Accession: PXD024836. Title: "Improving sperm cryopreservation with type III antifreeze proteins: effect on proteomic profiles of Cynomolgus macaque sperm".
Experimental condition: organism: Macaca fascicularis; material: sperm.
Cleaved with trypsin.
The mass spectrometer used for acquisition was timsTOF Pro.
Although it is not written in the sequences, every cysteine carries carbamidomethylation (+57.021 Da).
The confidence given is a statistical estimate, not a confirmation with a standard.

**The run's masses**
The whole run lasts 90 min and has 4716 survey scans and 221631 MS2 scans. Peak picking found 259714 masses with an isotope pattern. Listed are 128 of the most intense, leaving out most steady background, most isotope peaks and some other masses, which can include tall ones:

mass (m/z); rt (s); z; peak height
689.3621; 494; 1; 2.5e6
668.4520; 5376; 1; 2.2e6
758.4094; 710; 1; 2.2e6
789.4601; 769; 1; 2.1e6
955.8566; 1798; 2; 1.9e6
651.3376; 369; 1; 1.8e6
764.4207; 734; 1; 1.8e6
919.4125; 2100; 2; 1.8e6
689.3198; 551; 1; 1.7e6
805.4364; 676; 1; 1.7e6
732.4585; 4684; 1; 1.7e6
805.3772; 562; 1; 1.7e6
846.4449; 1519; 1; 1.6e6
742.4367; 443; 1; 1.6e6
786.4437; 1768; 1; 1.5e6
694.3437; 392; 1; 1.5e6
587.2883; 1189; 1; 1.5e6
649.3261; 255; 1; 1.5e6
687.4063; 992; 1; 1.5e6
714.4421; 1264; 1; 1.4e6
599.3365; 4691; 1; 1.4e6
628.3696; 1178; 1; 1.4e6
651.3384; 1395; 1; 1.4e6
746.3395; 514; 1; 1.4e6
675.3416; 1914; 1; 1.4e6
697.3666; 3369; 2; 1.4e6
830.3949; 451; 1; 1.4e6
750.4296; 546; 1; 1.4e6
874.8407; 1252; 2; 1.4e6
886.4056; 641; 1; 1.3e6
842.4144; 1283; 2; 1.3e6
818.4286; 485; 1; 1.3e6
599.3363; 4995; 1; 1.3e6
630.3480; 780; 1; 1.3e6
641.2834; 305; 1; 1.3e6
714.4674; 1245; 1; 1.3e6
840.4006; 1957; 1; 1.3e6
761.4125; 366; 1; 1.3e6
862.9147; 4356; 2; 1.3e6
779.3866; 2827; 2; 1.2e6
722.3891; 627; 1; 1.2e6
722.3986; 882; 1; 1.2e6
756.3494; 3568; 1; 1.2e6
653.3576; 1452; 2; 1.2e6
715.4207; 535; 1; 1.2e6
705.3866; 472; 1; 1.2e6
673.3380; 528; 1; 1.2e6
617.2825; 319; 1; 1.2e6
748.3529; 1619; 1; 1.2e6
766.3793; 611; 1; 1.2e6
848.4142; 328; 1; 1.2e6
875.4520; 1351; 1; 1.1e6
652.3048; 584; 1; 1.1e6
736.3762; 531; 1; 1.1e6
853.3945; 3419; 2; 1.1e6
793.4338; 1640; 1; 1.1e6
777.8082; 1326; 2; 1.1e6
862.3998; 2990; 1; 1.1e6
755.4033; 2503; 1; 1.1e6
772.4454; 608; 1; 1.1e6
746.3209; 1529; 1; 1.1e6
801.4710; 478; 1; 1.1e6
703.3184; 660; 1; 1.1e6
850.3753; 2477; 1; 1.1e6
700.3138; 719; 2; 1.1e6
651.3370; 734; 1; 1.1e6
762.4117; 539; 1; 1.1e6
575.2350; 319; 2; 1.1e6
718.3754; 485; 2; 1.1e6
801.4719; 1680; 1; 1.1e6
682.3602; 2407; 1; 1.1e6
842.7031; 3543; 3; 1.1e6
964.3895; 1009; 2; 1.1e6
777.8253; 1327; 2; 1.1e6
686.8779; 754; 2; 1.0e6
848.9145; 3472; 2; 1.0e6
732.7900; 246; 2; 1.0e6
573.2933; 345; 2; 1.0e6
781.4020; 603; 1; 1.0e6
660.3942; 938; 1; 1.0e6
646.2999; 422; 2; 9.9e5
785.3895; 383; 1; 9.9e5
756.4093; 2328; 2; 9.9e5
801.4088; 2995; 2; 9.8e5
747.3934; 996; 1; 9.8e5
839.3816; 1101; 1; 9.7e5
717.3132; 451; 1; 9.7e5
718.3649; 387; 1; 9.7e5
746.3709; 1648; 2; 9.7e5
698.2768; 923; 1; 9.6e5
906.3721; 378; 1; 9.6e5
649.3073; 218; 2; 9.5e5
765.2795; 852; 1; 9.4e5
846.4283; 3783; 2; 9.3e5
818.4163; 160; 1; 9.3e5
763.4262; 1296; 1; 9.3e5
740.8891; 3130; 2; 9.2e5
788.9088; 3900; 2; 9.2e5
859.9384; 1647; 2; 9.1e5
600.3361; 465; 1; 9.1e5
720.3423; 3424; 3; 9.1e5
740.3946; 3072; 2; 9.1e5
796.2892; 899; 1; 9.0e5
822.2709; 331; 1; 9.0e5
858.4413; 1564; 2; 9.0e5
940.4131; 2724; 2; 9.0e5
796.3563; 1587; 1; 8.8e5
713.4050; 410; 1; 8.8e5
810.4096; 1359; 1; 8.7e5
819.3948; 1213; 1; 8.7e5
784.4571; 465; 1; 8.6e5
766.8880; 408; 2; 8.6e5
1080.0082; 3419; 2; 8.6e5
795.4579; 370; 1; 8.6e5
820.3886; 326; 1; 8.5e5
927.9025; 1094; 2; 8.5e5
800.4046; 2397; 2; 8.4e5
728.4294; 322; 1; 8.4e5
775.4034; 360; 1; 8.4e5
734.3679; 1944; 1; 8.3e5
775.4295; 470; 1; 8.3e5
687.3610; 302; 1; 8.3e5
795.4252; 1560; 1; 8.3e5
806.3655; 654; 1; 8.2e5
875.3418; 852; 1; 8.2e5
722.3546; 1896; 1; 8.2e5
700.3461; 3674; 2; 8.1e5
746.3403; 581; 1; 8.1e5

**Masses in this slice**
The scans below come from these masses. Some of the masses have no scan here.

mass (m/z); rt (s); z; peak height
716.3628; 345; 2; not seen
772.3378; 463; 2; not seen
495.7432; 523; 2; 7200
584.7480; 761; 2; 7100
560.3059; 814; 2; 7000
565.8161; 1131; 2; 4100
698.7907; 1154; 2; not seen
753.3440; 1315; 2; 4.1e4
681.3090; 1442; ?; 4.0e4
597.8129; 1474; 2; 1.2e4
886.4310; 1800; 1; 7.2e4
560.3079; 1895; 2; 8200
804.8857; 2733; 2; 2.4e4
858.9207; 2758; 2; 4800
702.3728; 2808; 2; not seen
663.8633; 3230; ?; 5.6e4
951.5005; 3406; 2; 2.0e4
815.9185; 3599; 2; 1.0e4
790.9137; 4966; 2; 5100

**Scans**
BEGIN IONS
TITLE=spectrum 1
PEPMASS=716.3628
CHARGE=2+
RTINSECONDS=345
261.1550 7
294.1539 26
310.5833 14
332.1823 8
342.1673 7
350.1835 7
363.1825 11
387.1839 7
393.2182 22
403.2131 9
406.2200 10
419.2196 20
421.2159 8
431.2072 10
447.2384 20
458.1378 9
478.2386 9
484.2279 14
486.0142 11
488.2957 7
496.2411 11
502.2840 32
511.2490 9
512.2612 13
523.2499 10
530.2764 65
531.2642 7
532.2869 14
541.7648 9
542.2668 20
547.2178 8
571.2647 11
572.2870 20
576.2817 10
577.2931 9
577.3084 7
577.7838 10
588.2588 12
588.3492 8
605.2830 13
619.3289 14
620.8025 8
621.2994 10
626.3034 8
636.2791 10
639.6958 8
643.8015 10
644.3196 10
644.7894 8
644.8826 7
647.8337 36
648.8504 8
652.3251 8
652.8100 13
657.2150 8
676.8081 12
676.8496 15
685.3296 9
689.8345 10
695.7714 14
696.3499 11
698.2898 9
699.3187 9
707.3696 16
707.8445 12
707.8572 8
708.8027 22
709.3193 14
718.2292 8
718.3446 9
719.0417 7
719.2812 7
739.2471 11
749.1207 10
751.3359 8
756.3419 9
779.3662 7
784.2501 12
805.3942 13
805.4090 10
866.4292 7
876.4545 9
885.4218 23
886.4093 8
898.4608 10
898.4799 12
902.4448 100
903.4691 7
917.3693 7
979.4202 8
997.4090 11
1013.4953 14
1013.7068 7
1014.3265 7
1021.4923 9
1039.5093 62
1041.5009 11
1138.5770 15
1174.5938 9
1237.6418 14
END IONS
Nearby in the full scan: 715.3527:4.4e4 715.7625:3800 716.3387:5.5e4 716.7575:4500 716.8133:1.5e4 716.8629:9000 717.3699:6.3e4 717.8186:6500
Peak labels:
- y9, 902.4448
- b5, 530.2764
- y10, 1039.5093
- y13^2, 647.8337
- a5, 502.2840
- b3, 294.1539
- y9-NH3, 885.4218
- b4, 393.2182
- y4, 419.2196
- parent-H2O^2, 707.3696
- y11, 1138.5770
- b10, 1013.4953
- y12^2, 619.3289
- y12, 1237.6418
- y6, 605.2830
- b5-H2O, 512.2612
- y6-NH3, 588.2588
- b9, 898.4799
- b7-H2O, 696.3499
- PSLADS internal, 571.2647
- y8, 805.4090
- y10-H2O^2, 511.2490
- b11-H2O^2, 541.7648
- y10-H2O, 1021.4923
- b12-H2O^2, 577.2931
- parent-NH3^2, 707.8572
- VHPS internal, 421.2159
- SLAD internal, 387.1839
- y2, 261.1550
Suggested sequence: HGVVHPSLADSANK
Probability correct: 0.99
Lower-ranked matches: -

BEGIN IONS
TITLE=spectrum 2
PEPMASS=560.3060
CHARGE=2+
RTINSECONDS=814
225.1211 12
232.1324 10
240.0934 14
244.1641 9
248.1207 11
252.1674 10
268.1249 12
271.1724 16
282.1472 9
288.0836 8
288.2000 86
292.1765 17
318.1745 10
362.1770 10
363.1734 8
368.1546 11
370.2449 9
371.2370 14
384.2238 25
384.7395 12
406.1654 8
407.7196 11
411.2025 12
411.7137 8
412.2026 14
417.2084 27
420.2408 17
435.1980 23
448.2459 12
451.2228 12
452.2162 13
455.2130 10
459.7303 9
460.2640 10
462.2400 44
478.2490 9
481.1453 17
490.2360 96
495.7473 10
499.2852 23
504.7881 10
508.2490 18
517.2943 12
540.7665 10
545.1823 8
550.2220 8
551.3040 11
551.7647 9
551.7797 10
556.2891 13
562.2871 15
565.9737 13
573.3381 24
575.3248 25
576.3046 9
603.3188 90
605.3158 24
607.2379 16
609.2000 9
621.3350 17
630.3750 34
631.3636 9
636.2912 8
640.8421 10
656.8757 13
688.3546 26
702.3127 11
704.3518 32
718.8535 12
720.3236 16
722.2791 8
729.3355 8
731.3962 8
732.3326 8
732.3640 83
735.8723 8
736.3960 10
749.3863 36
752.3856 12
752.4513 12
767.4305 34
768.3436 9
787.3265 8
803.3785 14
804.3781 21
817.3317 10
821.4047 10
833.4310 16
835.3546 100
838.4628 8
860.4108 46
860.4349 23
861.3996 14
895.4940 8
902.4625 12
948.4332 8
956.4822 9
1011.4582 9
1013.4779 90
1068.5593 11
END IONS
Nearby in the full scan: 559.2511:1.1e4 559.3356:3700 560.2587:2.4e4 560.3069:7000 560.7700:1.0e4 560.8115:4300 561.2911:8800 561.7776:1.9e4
Peak labels:
- b5, 490.2360
- b6, 603.3188
- b7, 732.3640
- a5, 462.2400
- y5, 630.3750
- y6, 767.4305
- y6^2, 384.2238
- a6, 575.3248
- b8, 860.4349
- y4-H2O, 499.2852
- HLEQ internal, 508.2490
- y4, 517.2943
- b2, 225.1211
- AHLE internal, 451.2228
- y8^2, 448.2459
- parent-H2O^2, 551.3040
- y9^2, 504.7881
- b9-NH3, 956.4822
- b9-H2O^2, 478.2490
- b3, 282.1472
- y7, 838.4628
- y8, 895.4940
Suggested sequence: (-17.03)-QLGAHLEQLK
Probability correct: 0.99
Lower-ranked matches: -

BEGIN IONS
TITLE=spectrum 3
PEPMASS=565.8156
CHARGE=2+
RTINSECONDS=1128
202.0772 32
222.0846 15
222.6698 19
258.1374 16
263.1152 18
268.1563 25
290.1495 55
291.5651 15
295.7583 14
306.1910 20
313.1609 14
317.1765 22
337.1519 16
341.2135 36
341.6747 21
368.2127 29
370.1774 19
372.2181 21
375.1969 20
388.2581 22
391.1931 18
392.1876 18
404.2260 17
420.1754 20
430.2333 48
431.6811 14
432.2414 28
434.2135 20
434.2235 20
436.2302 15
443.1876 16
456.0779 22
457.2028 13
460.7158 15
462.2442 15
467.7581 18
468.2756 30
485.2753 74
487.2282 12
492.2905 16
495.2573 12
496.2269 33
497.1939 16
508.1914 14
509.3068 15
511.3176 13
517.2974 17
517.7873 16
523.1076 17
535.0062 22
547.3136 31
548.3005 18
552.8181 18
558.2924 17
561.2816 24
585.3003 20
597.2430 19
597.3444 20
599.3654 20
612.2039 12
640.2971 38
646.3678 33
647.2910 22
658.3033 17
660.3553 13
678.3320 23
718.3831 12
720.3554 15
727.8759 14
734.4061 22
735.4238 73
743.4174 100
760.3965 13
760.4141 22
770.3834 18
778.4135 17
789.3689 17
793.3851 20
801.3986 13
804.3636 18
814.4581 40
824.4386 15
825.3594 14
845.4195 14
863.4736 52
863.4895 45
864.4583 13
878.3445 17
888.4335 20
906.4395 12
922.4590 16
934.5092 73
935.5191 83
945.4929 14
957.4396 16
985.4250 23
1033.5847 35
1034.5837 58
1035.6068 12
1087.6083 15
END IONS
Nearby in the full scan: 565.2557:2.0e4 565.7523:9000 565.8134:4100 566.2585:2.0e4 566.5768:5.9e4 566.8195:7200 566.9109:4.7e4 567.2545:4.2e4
Peak labels:
- y8+i, 935.5191
- y4, 485.2753
- y6, 735.4238
- y8, 934.5092
- y7, 863.4895
- y9, 1033.5847
- b6, 646.3678
- y6^2, 368.2127
- y7^2, 432.2414
- b7, 760.4141
- y8^2, 467.7581
- y9^2, 517.2974
- b5-H2O^2, 258.1374
- y6-NH3, 718.3831
Suggested sequence: PVAQHLNPVR
Probability correct: 0.98
Lower-ranked matches: -

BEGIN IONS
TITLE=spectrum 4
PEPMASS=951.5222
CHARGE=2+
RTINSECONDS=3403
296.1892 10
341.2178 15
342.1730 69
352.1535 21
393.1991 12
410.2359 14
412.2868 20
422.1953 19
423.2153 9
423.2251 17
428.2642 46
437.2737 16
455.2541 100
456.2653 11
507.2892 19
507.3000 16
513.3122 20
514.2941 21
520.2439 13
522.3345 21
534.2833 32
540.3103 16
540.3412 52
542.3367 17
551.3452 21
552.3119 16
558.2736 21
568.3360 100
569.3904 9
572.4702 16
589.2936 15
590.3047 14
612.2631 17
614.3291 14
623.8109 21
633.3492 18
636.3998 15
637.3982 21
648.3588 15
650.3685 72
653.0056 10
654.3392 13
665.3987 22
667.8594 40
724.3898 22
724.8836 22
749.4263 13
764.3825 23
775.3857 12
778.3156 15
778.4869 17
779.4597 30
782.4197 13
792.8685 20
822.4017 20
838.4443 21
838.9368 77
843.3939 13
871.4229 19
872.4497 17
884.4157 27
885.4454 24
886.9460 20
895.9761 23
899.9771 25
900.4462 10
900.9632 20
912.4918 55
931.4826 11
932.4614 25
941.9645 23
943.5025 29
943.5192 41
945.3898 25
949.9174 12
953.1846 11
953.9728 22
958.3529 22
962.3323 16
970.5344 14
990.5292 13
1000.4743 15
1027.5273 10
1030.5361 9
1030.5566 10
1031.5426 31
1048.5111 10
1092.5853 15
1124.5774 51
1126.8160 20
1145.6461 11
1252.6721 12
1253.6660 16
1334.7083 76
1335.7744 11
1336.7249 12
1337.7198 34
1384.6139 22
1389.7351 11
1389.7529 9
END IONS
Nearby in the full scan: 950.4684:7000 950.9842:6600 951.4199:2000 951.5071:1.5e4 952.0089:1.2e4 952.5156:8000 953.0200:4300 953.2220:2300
Peak labels:
- b5, 568.3360
- b4, 455.2541
- y11, 1334.7083
- y5, 650.3685
- LNN internal, 342.1730
- y7, 912.4918
- y9, 1124.5774
- y11^2, 667.8594
- y12^2, 724.3898
- b6, 665.3987
- a6, 637.3982
- y14^2, 838.4443
- y4, 513.3122
- y5-NH3, 633.3492
- b7, 778.4869
- b11+i, 1253.6660
- b3, 341.2178
- b6-NH3, 648.3588
- y6, 749.4263
- b11, 1252.6721
- y8, 1027.5273
- b12, 1389.7529
Suggested sequence: LLNNLPLPDYVHPQLR
Probability correct: 0.99
Lower-ranked matches: -

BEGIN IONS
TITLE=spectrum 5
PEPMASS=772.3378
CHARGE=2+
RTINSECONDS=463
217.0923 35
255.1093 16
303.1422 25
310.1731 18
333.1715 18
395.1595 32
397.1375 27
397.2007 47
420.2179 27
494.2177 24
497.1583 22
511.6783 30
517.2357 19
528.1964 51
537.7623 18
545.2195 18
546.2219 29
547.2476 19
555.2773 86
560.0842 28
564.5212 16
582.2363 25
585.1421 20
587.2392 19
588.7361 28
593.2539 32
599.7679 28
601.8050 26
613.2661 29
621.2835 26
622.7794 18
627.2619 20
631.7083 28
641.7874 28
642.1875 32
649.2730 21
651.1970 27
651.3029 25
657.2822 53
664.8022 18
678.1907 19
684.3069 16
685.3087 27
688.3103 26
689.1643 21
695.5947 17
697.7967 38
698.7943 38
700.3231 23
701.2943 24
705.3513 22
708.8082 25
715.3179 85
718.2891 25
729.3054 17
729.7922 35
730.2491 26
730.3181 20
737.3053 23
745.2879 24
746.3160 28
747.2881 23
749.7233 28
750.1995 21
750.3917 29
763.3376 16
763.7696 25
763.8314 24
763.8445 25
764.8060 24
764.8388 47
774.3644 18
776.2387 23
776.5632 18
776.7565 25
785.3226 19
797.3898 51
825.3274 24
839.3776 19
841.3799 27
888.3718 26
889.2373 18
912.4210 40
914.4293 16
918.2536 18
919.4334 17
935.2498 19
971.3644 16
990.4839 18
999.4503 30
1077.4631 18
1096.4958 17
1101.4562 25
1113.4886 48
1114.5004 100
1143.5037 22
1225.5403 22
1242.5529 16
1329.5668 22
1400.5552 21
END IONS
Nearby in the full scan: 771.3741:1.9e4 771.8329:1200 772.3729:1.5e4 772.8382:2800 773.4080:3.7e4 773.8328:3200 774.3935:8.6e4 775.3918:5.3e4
Peak labels:
- y5, 555.2773
- y13^2, 715.3179
- b5-NH3, 528.1964
- y7, 797.3898
- y10, 1113.4886
- y3, 397.2007
- y8, 912.4210
- y9, 999.4503
- y11^2, 621.2835
- b7-NH3, 730.2491
- parent-H2O^2+i, 763.8445
- parent-NH3^2, 763.8314
- b7, 747.2881
- y2, 310.1731
- y12^2, 664.8022
- b5, 545.2195
- y10-NH3, 1096.4958
- y6, 684.3069
- parent-H2O^2, 763.3376
Suggested sequence: NTSQNSDLEGTSYK
Probability correct: 0.99
Lower-ranked matches: -

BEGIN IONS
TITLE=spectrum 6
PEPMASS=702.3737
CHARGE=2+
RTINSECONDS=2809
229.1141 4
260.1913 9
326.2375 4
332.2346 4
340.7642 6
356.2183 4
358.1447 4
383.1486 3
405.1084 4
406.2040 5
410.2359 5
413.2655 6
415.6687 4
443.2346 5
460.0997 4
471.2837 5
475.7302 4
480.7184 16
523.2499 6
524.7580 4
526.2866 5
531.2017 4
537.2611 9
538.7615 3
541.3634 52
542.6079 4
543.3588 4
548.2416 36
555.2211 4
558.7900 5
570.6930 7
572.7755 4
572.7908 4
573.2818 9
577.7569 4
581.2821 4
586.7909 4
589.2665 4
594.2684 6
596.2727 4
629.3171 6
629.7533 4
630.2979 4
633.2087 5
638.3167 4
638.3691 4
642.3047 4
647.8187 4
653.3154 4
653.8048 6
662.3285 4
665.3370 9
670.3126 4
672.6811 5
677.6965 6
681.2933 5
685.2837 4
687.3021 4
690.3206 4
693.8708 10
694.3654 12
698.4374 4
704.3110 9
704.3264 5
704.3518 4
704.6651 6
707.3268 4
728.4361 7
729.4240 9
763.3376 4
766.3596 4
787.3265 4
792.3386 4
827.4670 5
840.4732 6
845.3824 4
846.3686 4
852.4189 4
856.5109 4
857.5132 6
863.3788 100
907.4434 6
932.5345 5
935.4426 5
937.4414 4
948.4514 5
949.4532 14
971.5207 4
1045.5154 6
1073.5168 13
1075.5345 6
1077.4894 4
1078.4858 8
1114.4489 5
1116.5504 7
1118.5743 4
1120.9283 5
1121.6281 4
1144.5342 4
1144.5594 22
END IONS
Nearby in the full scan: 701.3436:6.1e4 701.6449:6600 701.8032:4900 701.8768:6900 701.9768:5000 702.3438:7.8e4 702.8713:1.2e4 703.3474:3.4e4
Peak labels:
- b7, 863.3788
- y5, 541.3634
- b4, 548.2416
- b10, 1144.5594
- b8^2, 480.7184
- b9, 1073.5168
- parent-NH3^2, 693.8708
- y2, 260.1913
- b9^2, 537.2611
- a10, 1116.5504
- a9, 1045.5154
- b11^2, 629.3171
- y8, 856.5109
- b10^2, 572.7908
- b7-NH3, 846.3686
- b7-H2O, 845.3824
- y6-H2O, 638.3691
- y9, 971.5207
Suggested sequence: REFDLSDPLALK
Probability correct: 0.99
Lower-ranked matches: -

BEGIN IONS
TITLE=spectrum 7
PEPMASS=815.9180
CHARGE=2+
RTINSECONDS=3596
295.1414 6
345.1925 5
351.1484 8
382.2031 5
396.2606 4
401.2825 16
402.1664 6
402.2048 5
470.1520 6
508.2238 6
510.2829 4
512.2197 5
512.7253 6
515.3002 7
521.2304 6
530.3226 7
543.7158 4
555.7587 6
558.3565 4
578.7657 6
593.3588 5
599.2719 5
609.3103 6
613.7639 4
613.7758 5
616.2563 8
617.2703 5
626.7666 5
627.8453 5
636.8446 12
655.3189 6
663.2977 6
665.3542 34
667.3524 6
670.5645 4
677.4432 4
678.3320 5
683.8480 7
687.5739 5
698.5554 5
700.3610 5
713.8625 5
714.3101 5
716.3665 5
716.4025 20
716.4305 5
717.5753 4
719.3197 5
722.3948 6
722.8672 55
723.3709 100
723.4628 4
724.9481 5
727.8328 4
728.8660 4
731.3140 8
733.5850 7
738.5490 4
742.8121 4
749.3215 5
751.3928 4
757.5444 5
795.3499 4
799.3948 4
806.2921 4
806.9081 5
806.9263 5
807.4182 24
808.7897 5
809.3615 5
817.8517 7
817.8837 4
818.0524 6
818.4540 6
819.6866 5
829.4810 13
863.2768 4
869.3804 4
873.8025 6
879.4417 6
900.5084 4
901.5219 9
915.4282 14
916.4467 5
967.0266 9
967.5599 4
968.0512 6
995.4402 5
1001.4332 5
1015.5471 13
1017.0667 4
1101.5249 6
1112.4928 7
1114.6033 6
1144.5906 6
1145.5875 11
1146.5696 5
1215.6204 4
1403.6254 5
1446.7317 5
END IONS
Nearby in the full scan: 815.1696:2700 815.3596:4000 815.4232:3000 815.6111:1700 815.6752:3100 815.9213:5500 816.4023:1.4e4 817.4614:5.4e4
Peak labels:
- y12^2, 722.8672
- y11^2, 665.3542
- y5, 716.4025
- y3, 401.2825
- b9, 915.4282
- y6, 829.4810
- y8, 1015.5471
- y10^2, 636.8446
- b7, 731.3140
- y4, 530.3226
- y9, 1144.5906
- y12-H2O^2, 713.8625
- y10-H2O^2, 627.8453
- parent-H2O^2, 806.9081
- b13^2, 728.8660
Suggested sequence: SVN(+0.98)GKEDAIWELLR
Probability correct: 0.99
Lower-ranked matches: -

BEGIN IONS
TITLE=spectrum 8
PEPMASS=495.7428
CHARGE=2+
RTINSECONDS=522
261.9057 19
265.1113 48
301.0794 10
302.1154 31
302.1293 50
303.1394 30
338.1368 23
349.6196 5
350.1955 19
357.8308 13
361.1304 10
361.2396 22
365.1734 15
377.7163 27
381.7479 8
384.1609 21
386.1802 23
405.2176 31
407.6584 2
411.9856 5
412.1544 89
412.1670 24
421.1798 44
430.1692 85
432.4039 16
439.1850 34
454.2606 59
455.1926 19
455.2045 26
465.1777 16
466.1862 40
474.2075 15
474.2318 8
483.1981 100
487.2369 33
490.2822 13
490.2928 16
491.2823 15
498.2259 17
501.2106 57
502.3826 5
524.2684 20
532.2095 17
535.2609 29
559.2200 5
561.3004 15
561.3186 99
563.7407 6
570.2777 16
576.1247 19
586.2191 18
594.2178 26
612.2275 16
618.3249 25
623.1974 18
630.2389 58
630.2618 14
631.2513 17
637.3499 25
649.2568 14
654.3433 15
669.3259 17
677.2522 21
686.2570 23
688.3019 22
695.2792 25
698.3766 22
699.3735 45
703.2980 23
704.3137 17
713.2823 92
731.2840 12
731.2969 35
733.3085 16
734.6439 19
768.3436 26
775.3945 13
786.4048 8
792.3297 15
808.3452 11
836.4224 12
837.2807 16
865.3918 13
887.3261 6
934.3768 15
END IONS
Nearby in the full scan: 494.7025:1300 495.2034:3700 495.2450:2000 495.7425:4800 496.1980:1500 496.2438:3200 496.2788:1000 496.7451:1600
Peak labels:
- b4-H2O, 483.1981
- y5, 561.3186
- b6-H2O, 713.2823
- b3, 430.1692
- b5, 630.2389
- b4, 501.2106
- a2, 265.1113
- b6, 731.2969
- parent-NH3^2, 487.2369
- b3-H2O, 412.1670
- a6, 703.2980
- y3, 361.2396
- y6, 698.3766
- b5-H2O, 612.2275
- y4, 490.2822
Suggested sequence: EYHAETIK
Probability correct: 0.98
Lower-ranked matches: -

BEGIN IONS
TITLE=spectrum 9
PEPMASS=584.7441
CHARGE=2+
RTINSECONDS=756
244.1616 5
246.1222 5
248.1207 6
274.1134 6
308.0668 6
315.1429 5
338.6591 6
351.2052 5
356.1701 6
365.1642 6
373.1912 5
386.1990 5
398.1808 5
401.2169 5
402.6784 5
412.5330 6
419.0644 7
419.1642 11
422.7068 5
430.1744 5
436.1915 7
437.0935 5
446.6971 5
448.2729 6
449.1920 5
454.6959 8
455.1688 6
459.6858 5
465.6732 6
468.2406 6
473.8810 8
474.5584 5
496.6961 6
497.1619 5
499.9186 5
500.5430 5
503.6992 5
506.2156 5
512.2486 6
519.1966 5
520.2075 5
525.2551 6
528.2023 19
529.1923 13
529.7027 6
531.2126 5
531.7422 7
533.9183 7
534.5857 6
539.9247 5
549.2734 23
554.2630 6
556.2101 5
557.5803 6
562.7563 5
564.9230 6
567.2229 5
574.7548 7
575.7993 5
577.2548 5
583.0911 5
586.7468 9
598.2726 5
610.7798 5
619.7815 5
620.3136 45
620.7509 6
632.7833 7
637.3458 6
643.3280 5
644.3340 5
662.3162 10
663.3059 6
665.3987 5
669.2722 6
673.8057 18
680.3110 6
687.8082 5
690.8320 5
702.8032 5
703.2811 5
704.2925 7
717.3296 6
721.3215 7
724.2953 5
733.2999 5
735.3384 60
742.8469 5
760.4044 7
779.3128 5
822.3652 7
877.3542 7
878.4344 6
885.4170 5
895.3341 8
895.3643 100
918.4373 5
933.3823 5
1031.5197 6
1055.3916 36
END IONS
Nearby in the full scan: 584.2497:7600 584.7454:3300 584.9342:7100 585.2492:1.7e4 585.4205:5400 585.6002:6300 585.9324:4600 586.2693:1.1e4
Peak labels:
- y7, 895.3643
- y6, 735.3384
- y5, 620.3136
- y8, 1055.3916
- y4, 549.2734
- y8^2, 528.2023
- y3-NH3, 419.1642
- y3, 436.1915
- y7-H2O, 877.3542
- y6-H2O, 717.3296
- a2, 246.1222
- b6, 733.2999
- y8-H2O^2, 519.1966
Suggested sequence: LCCDALTCR
Probability correct: 0.99
Lower-ranked matches: -

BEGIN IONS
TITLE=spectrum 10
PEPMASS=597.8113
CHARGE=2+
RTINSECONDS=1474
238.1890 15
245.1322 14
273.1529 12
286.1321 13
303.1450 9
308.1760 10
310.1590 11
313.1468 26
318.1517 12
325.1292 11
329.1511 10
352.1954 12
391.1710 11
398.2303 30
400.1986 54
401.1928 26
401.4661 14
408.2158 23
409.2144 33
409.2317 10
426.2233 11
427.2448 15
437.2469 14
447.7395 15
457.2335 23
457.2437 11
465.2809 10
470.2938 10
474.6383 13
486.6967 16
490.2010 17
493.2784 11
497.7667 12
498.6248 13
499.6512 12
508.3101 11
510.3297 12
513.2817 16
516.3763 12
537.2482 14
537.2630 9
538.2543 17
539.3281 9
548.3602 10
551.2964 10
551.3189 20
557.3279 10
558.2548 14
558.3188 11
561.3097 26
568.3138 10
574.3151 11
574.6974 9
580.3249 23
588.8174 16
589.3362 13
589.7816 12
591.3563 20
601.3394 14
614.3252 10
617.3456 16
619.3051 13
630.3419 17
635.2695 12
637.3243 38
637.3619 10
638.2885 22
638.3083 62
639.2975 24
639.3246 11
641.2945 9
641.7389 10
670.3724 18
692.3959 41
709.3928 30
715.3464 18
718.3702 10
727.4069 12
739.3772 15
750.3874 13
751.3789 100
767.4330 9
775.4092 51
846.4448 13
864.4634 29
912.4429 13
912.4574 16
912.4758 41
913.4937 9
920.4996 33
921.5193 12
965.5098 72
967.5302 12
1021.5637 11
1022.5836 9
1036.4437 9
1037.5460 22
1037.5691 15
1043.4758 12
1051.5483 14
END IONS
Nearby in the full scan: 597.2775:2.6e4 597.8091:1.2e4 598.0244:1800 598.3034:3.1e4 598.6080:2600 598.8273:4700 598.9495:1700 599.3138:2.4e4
Peak labels:
- y6, 751.3789
- y8, 965.5098
- y5, 638.3083
- y3, 400.1986
- y7, 864.4634
- b4-H2O, 313.1468
- parent-H2O^2, 588.8174
- ITH internal, 352.1954
- b10-H2O, 1021.5637
- LITH internal, 465.2809
- b6, 557.3279
- y2, 303.1450
- b6-H2O, 539.3281
- y4, 537.2630
Suggested sequence: SAATLITHPFH
Probability correct: 0.99
Lower-ranked matches: -

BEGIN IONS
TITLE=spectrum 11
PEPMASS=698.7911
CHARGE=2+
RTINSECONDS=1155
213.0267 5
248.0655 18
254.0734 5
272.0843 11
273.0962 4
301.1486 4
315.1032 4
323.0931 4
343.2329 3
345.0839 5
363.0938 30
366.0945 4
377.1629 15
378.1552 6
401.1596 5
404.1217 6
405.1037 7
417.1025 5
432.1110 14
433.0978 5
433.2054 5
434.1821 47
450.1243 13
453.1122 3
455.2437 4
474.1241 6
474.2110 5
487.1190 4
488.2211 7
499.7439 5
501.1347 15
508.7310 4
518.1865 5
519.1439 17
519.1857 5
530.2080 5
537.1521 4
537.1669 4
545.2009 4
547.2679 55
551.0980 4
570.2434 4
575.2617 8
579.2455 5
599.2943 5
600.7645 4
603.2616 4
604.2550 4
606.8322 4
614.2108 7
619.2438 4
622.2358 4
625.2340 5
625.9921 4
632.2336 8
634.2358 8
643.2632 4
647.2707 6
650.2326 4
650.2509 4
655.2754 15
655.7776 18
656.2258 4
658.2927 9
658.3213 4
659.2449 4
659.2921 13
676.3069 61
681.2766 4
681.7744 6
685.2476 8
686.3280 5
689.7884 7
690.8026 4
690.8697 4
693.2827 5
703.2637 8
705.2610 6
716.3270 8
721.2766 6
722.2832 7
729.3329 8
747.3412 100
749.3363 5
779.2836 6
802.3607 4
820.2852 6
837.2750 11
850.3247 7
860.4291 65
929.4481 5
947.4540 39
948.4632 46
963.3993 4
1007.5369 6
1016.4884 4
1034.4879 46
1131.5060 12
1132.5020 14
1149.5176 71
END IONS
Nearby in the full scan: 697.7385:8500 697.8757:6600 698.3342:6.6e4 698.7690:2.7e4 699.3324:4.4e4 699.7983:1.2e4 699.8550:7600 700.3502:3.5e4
Peak labels:
- y7, 747.3412
- y11, 1149.5176
- y8, 860.4291
- y6, 676.3069
- y5, 547.2679
- y4, 434.1821
- y9+i, 948.4632
- y10, 1034.4879
- y9, 947.4540
- b3, 363.0938
- b2, 248.0655
- y12^2+i, 655.7776
- b5-H2O, 519.1439
- y12^2, 655.2754
- y3, 377.1629
- y11-NH3, 1132.5020
- b4-H2O, 432.1110
- b4, 450.1243
- y11-H2O, 1131.5060
- y6-H2O, 658.2927
- y7-H2O, 729.3329
- y11^2, 575.2617
- b7-H2O, 703.2637
- b6-H2O, 632.2336
- parent-H2O^2, 689.7884
- b8, 850.3247
- b7, 721.2766
- b3-H2O, 345.0839
- LGDD internal, 401.1596
- a7, 693.2827
- y9-H2O, 929.4481
- b9, 963.3993
- b5, 537.1521
- y10-H2O, 1016.4884
- b6, 650.2326
Suggested sequence: SCDSSLAELGDDK
Probability correct: 0.99
Lower-ranked matches: -

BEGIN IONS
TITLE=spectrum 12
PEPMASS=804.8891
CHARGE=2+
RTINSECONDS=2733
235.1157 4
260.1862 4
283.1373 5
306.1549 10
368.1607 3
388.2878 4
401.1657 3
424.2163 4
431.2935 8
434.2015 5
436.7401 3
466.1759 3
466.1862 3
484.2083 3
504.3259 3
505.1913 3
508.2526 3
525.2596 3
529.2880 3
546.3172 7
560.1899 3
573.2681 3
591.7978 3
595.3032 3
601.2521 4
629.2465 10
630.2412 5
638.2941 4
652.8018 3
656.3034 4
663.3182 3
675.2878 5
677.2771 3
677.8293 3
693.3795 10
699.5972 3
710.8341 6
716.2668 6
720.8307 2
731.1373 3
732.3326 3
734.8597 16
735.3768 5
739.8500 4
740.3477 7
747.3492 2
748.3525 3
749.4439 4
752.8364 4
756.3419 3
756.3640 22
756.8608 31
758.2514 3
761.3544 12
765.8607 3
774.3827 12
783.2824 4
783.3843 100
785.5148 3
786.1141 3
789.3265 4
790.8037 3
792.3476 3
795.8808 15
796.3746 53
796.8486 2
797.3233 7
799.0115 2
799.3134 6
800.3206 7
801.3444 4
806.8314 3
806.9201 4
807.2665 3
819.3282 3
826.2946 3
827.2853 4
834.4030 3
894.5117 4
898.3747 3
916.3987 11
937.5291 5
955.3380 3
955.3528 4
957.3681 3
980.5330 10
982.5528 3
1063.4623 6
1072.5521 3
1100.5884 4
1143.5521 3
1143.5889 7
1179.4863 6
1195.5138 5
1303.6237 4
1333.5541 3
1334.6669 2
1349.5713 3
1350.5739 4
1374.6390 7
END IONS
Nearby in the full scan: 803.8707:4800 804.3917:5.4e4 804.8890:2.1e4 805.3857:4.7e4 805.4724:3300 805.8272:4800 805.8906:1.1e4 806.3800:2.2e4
Peak labels: -
Suggested sequence: no peptide assigned

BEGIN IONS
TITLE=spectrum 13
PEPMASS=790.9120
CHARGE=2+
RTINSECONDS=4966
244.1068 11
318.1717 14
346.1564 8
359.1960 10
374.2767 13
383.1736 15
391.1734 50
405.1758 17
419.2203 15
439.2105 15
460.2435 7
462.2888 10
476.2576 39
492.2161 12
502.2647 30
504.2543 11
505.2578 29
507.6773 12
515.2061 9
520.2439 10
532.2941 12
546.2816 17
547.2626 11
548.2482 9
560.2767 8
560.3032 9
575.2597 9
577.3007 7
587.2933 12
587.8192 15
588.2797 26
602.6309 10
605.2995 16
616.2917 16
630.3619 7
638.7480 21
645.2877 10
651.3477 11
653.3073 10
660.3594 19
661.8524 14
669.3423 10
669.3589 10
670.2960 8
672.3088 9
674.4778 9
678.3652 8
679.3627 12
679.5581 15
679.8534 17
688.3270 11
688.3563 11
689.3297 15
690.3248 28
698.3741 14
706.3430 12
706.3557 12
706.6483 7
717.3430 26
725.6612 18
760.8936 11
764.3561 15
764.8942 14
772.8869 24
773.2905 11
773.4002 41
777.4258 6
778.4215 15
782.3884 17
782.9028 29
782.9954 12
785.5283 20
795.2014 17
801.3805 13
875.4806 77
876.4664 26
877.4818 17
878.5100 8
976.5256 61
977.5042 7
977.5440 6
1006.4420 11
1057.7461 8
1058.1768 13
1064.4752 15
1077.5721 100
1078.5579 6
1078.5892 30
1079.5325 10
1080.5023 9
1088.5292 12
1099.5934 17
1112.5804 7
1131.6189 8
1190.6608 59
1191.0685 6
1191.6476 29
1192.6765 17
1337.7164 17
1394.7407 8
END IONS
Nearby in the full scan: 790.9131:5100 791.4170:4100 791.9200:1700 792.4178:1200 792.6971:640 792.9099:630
Peak labels:
- y9, 1077.5721
- y7, 875.4806
- y8, 976.5256
- y10, 1190.6608
- b3, 391.1734
- a4, 476.2576
- y11-H2O^2, 660.3594
- parent-NH3^2, 782.3884
- y11, 1337.7164
- b5, 605.2995
- PFEEL internal, 616.2917
- y6, 778.4215
- b6, 706.3557
- b5-H2O, 587.2933
- b6-H2O, 688.3563
- b2, 244.1068
- b4, 504.2543
- y11^2, 669.3589
- b9, 1079.5325
- y12, 1394.7407
Suggested sequence: WGFLTTPFEELIK
Probability correct: 0.99
Lower-ranked matches: -

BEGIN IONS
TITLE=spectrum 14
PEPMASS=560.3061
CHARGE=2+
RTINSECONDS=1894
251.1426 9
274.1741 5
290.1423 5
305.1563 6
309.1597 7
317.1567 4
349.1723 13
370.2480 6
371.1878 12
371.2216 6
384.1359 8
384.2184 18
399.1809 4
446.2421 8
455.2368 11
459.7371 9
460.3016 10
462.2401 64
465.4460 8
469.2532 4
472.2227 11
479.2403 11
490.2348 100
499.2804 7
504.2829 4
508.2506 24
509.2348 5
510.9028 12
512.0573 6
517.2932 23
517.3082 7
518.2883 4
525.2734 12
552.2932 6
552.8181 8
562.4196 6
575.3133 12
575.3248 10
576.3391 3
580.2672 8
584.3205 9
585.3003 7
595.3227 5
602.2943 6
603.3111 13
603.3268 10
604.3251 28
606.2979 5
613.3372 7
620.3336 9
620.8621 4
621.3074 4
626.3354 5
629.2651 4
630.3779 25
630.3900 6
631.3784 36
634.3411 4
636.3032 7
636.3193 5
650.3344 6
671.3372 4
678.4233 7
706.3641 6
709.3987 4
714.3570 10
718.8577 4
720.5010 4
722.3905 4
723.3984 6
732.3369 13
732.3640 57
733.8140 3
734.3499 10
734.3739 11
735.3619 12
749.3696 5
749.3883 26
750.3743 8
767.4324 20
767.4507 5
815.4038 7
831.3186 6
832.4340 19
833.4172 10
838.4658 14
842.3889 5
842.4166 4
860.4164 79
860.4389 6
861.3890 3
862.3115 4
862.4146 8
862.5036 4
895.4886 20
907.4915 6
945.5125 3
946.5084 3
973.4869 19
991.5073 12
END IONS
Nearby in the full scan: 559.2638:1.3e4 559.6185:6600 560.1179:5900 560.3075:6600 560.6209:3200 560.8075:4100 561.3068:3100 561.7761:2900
Same precursor as scan 2, but 18 min later. A modification may sit on another residue here, which would move the fragments between the two sites. Shared peaks include that scan's b7, b8, y4, y5, y6, y6^2, y7 and y8.
Peak labels:
- b5, 490.2348
- b8, 860.4164
- a5, 462.2401
- b7, 732.3640
- y5, 630.3779
- y4, 517.2932
- y8, 895.4886
- y6, 767.4324
- b9, 973.4869
- y6^2, 384.2184
- y7, 838.4658
- LEQ internal, 371.1878
- b5-H2O, 472.2227
- b7-H2O, 714.3570
- b6, 603.3268
- a6, 575.3248
- y4-H2O, 499.2804
- b6-H2O, 585.3003
- y3-NH3, 371.2216
- b8-H2O, 842.4166
Suggested sequence: Q(-17.03)LGAHLEQLK
Probability correct: 0.75
Lower-ranked matches: -

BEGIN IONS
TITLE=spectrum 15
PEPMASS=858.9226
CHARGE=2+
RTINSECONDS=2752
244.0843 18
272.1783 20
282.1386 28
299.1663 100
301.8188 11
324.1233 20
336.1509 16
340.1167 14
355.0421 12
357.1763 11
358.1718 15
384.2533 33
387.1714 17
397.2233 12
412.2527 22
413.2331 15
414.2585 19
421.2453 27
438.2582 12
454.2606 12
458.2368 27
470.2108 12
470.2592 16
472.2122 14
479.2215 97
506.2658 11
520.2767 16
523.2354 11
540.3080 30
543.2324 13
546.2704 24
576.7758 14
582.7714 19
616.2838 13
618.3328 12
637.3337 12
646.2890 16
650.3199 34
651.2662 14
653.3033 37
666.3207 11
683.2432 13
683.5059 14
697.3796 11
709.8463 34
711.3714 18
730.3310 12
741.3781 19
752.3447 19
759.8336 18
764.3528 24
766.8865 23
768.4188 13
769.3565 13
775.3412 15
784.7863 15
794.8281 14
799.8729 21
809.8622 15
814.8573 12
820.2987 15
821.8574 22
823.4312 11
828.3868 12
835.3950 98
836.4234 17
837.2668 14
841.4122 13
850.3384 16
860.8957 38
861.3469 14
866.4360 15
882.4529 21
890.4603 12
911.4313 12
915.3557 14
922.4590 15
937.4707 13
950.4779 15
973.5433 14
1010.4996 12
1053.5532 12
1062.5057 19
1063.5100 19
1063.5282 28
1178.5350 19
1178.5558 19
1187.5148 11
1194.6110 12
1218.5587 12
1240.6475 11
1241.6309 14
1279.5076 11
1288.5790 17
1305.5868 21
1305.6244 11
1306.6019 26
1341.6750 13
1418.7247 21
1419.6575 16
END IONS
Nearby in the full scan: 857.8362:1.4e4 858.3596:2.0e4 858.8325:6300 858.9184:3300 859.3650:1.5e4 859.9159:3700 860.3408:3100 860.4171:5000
Peak labels:
- b3, 299.1663
- y8, 835.3950
- y4, 479.2215
- y12^2, 653.3033
- y13^2, 709.8463
- a4, 384.2533
- b5, 540.3080
- b3-NH3, 282.1386
- y7, 764.3528
- b4, 412.2527
- b8, 882.4529
- y10+i, 1063.5100
- b7-NH3, 752.3447
- y10, 1062.5057
- y12-NH3, 1288.5790
- LLQD internal, 470.2592
- b6-H2O, 637.3337
- y12, 1305.6244
Suggested sequence: NALLQDNIADAVTCAK
Probability correct: 0.80
Lower-ranked matches: -

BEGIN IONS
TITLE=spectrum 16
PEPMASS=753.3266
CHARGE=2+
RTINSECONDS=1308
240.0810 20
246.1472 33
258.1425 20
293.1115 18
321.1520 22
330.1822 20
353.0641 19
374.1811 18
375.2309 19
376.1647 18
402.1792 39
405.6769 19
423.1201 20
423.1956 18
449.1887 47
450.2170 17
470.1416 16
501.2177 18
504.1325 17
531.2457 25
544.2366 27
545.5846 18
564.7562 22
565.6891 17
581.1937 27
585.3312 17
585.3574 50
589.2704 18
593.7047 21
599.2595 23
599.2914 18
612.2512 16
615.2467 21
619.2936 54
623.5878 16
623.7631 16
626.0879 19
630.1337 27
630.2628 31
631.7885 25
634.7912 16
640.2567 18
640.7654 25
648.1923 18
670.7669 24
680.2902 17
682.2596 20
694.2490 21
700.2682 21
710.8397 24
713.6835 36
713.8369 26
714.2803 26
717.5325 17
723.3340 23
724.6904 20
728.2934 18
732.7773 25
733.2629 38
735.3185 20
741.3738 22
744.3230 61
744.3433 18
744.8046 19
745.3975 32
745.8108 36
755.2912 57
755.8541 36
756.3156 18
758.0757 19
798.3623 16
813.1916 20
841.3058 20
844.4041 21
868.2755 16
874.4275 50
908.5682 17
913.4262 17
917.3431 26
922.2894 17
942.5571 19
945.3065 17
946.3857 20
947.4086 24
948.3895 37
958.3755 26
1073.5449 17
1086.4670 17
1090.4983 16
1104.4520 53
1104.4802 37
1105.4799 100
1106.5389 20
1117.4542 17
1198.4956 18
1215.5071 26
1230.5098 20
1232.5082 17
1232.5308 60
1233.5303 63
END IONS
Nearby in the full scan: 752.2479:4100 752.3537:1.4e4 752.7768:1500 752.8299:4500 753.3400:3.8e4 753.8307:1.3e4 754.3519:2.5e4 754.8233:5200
Peak labels:
- y10+i, 1233.5303
- parent-H2O^2, 744.3230
- y10, 1232.5308
- y7, 874.4275
- y5, 585.3574
- b3, 402.1792
- y9, 1104.4802
- y6, 745.3975
- y9-NH3^2, 544.2366
- y10-NH3, 1215.5071
- y2-H2O, 258.1425
- b10, 1230.5098
- a3, 374.1811
- y9-H2O, 1086.4670
Suggested sequence: CLQDDECPLVEK
Probability correct: 0.99
Lower-ranked matches: -

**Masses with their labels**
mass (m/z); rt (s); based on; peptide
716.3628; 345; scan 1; HGVVHPSLADSANK
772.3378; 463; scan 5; NTSQNSDLEGTSYK
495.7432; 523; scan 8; EYHAETIK
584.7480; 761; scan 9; LCCDALTCR
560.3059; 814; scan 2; (-17.03)-QLGAHLEQLK
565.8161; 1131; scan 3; PVAQHLNPVR
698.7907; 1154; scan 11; SCDSSLAELGDDK
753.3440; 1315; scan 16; CLQDDECPLVEK
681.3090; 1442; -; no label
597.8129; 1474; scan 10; SAATLITHPFH
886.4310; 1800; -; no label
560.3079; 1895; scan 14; Q(-17.03)LGAHLEQLK (uncertain)
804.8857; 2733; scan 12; no label
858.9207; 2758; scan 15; NALLQDNIADAVTCAK (uncertain)
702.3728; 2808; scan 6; REFDLSDPLALK
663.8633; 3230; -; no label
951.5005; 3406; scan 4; LLNNLPLPDYVHPQLR
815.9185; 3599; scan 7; SVN(+0.98)GKEDAIWELLR
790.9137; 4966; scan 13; WGFLTTPFEELIK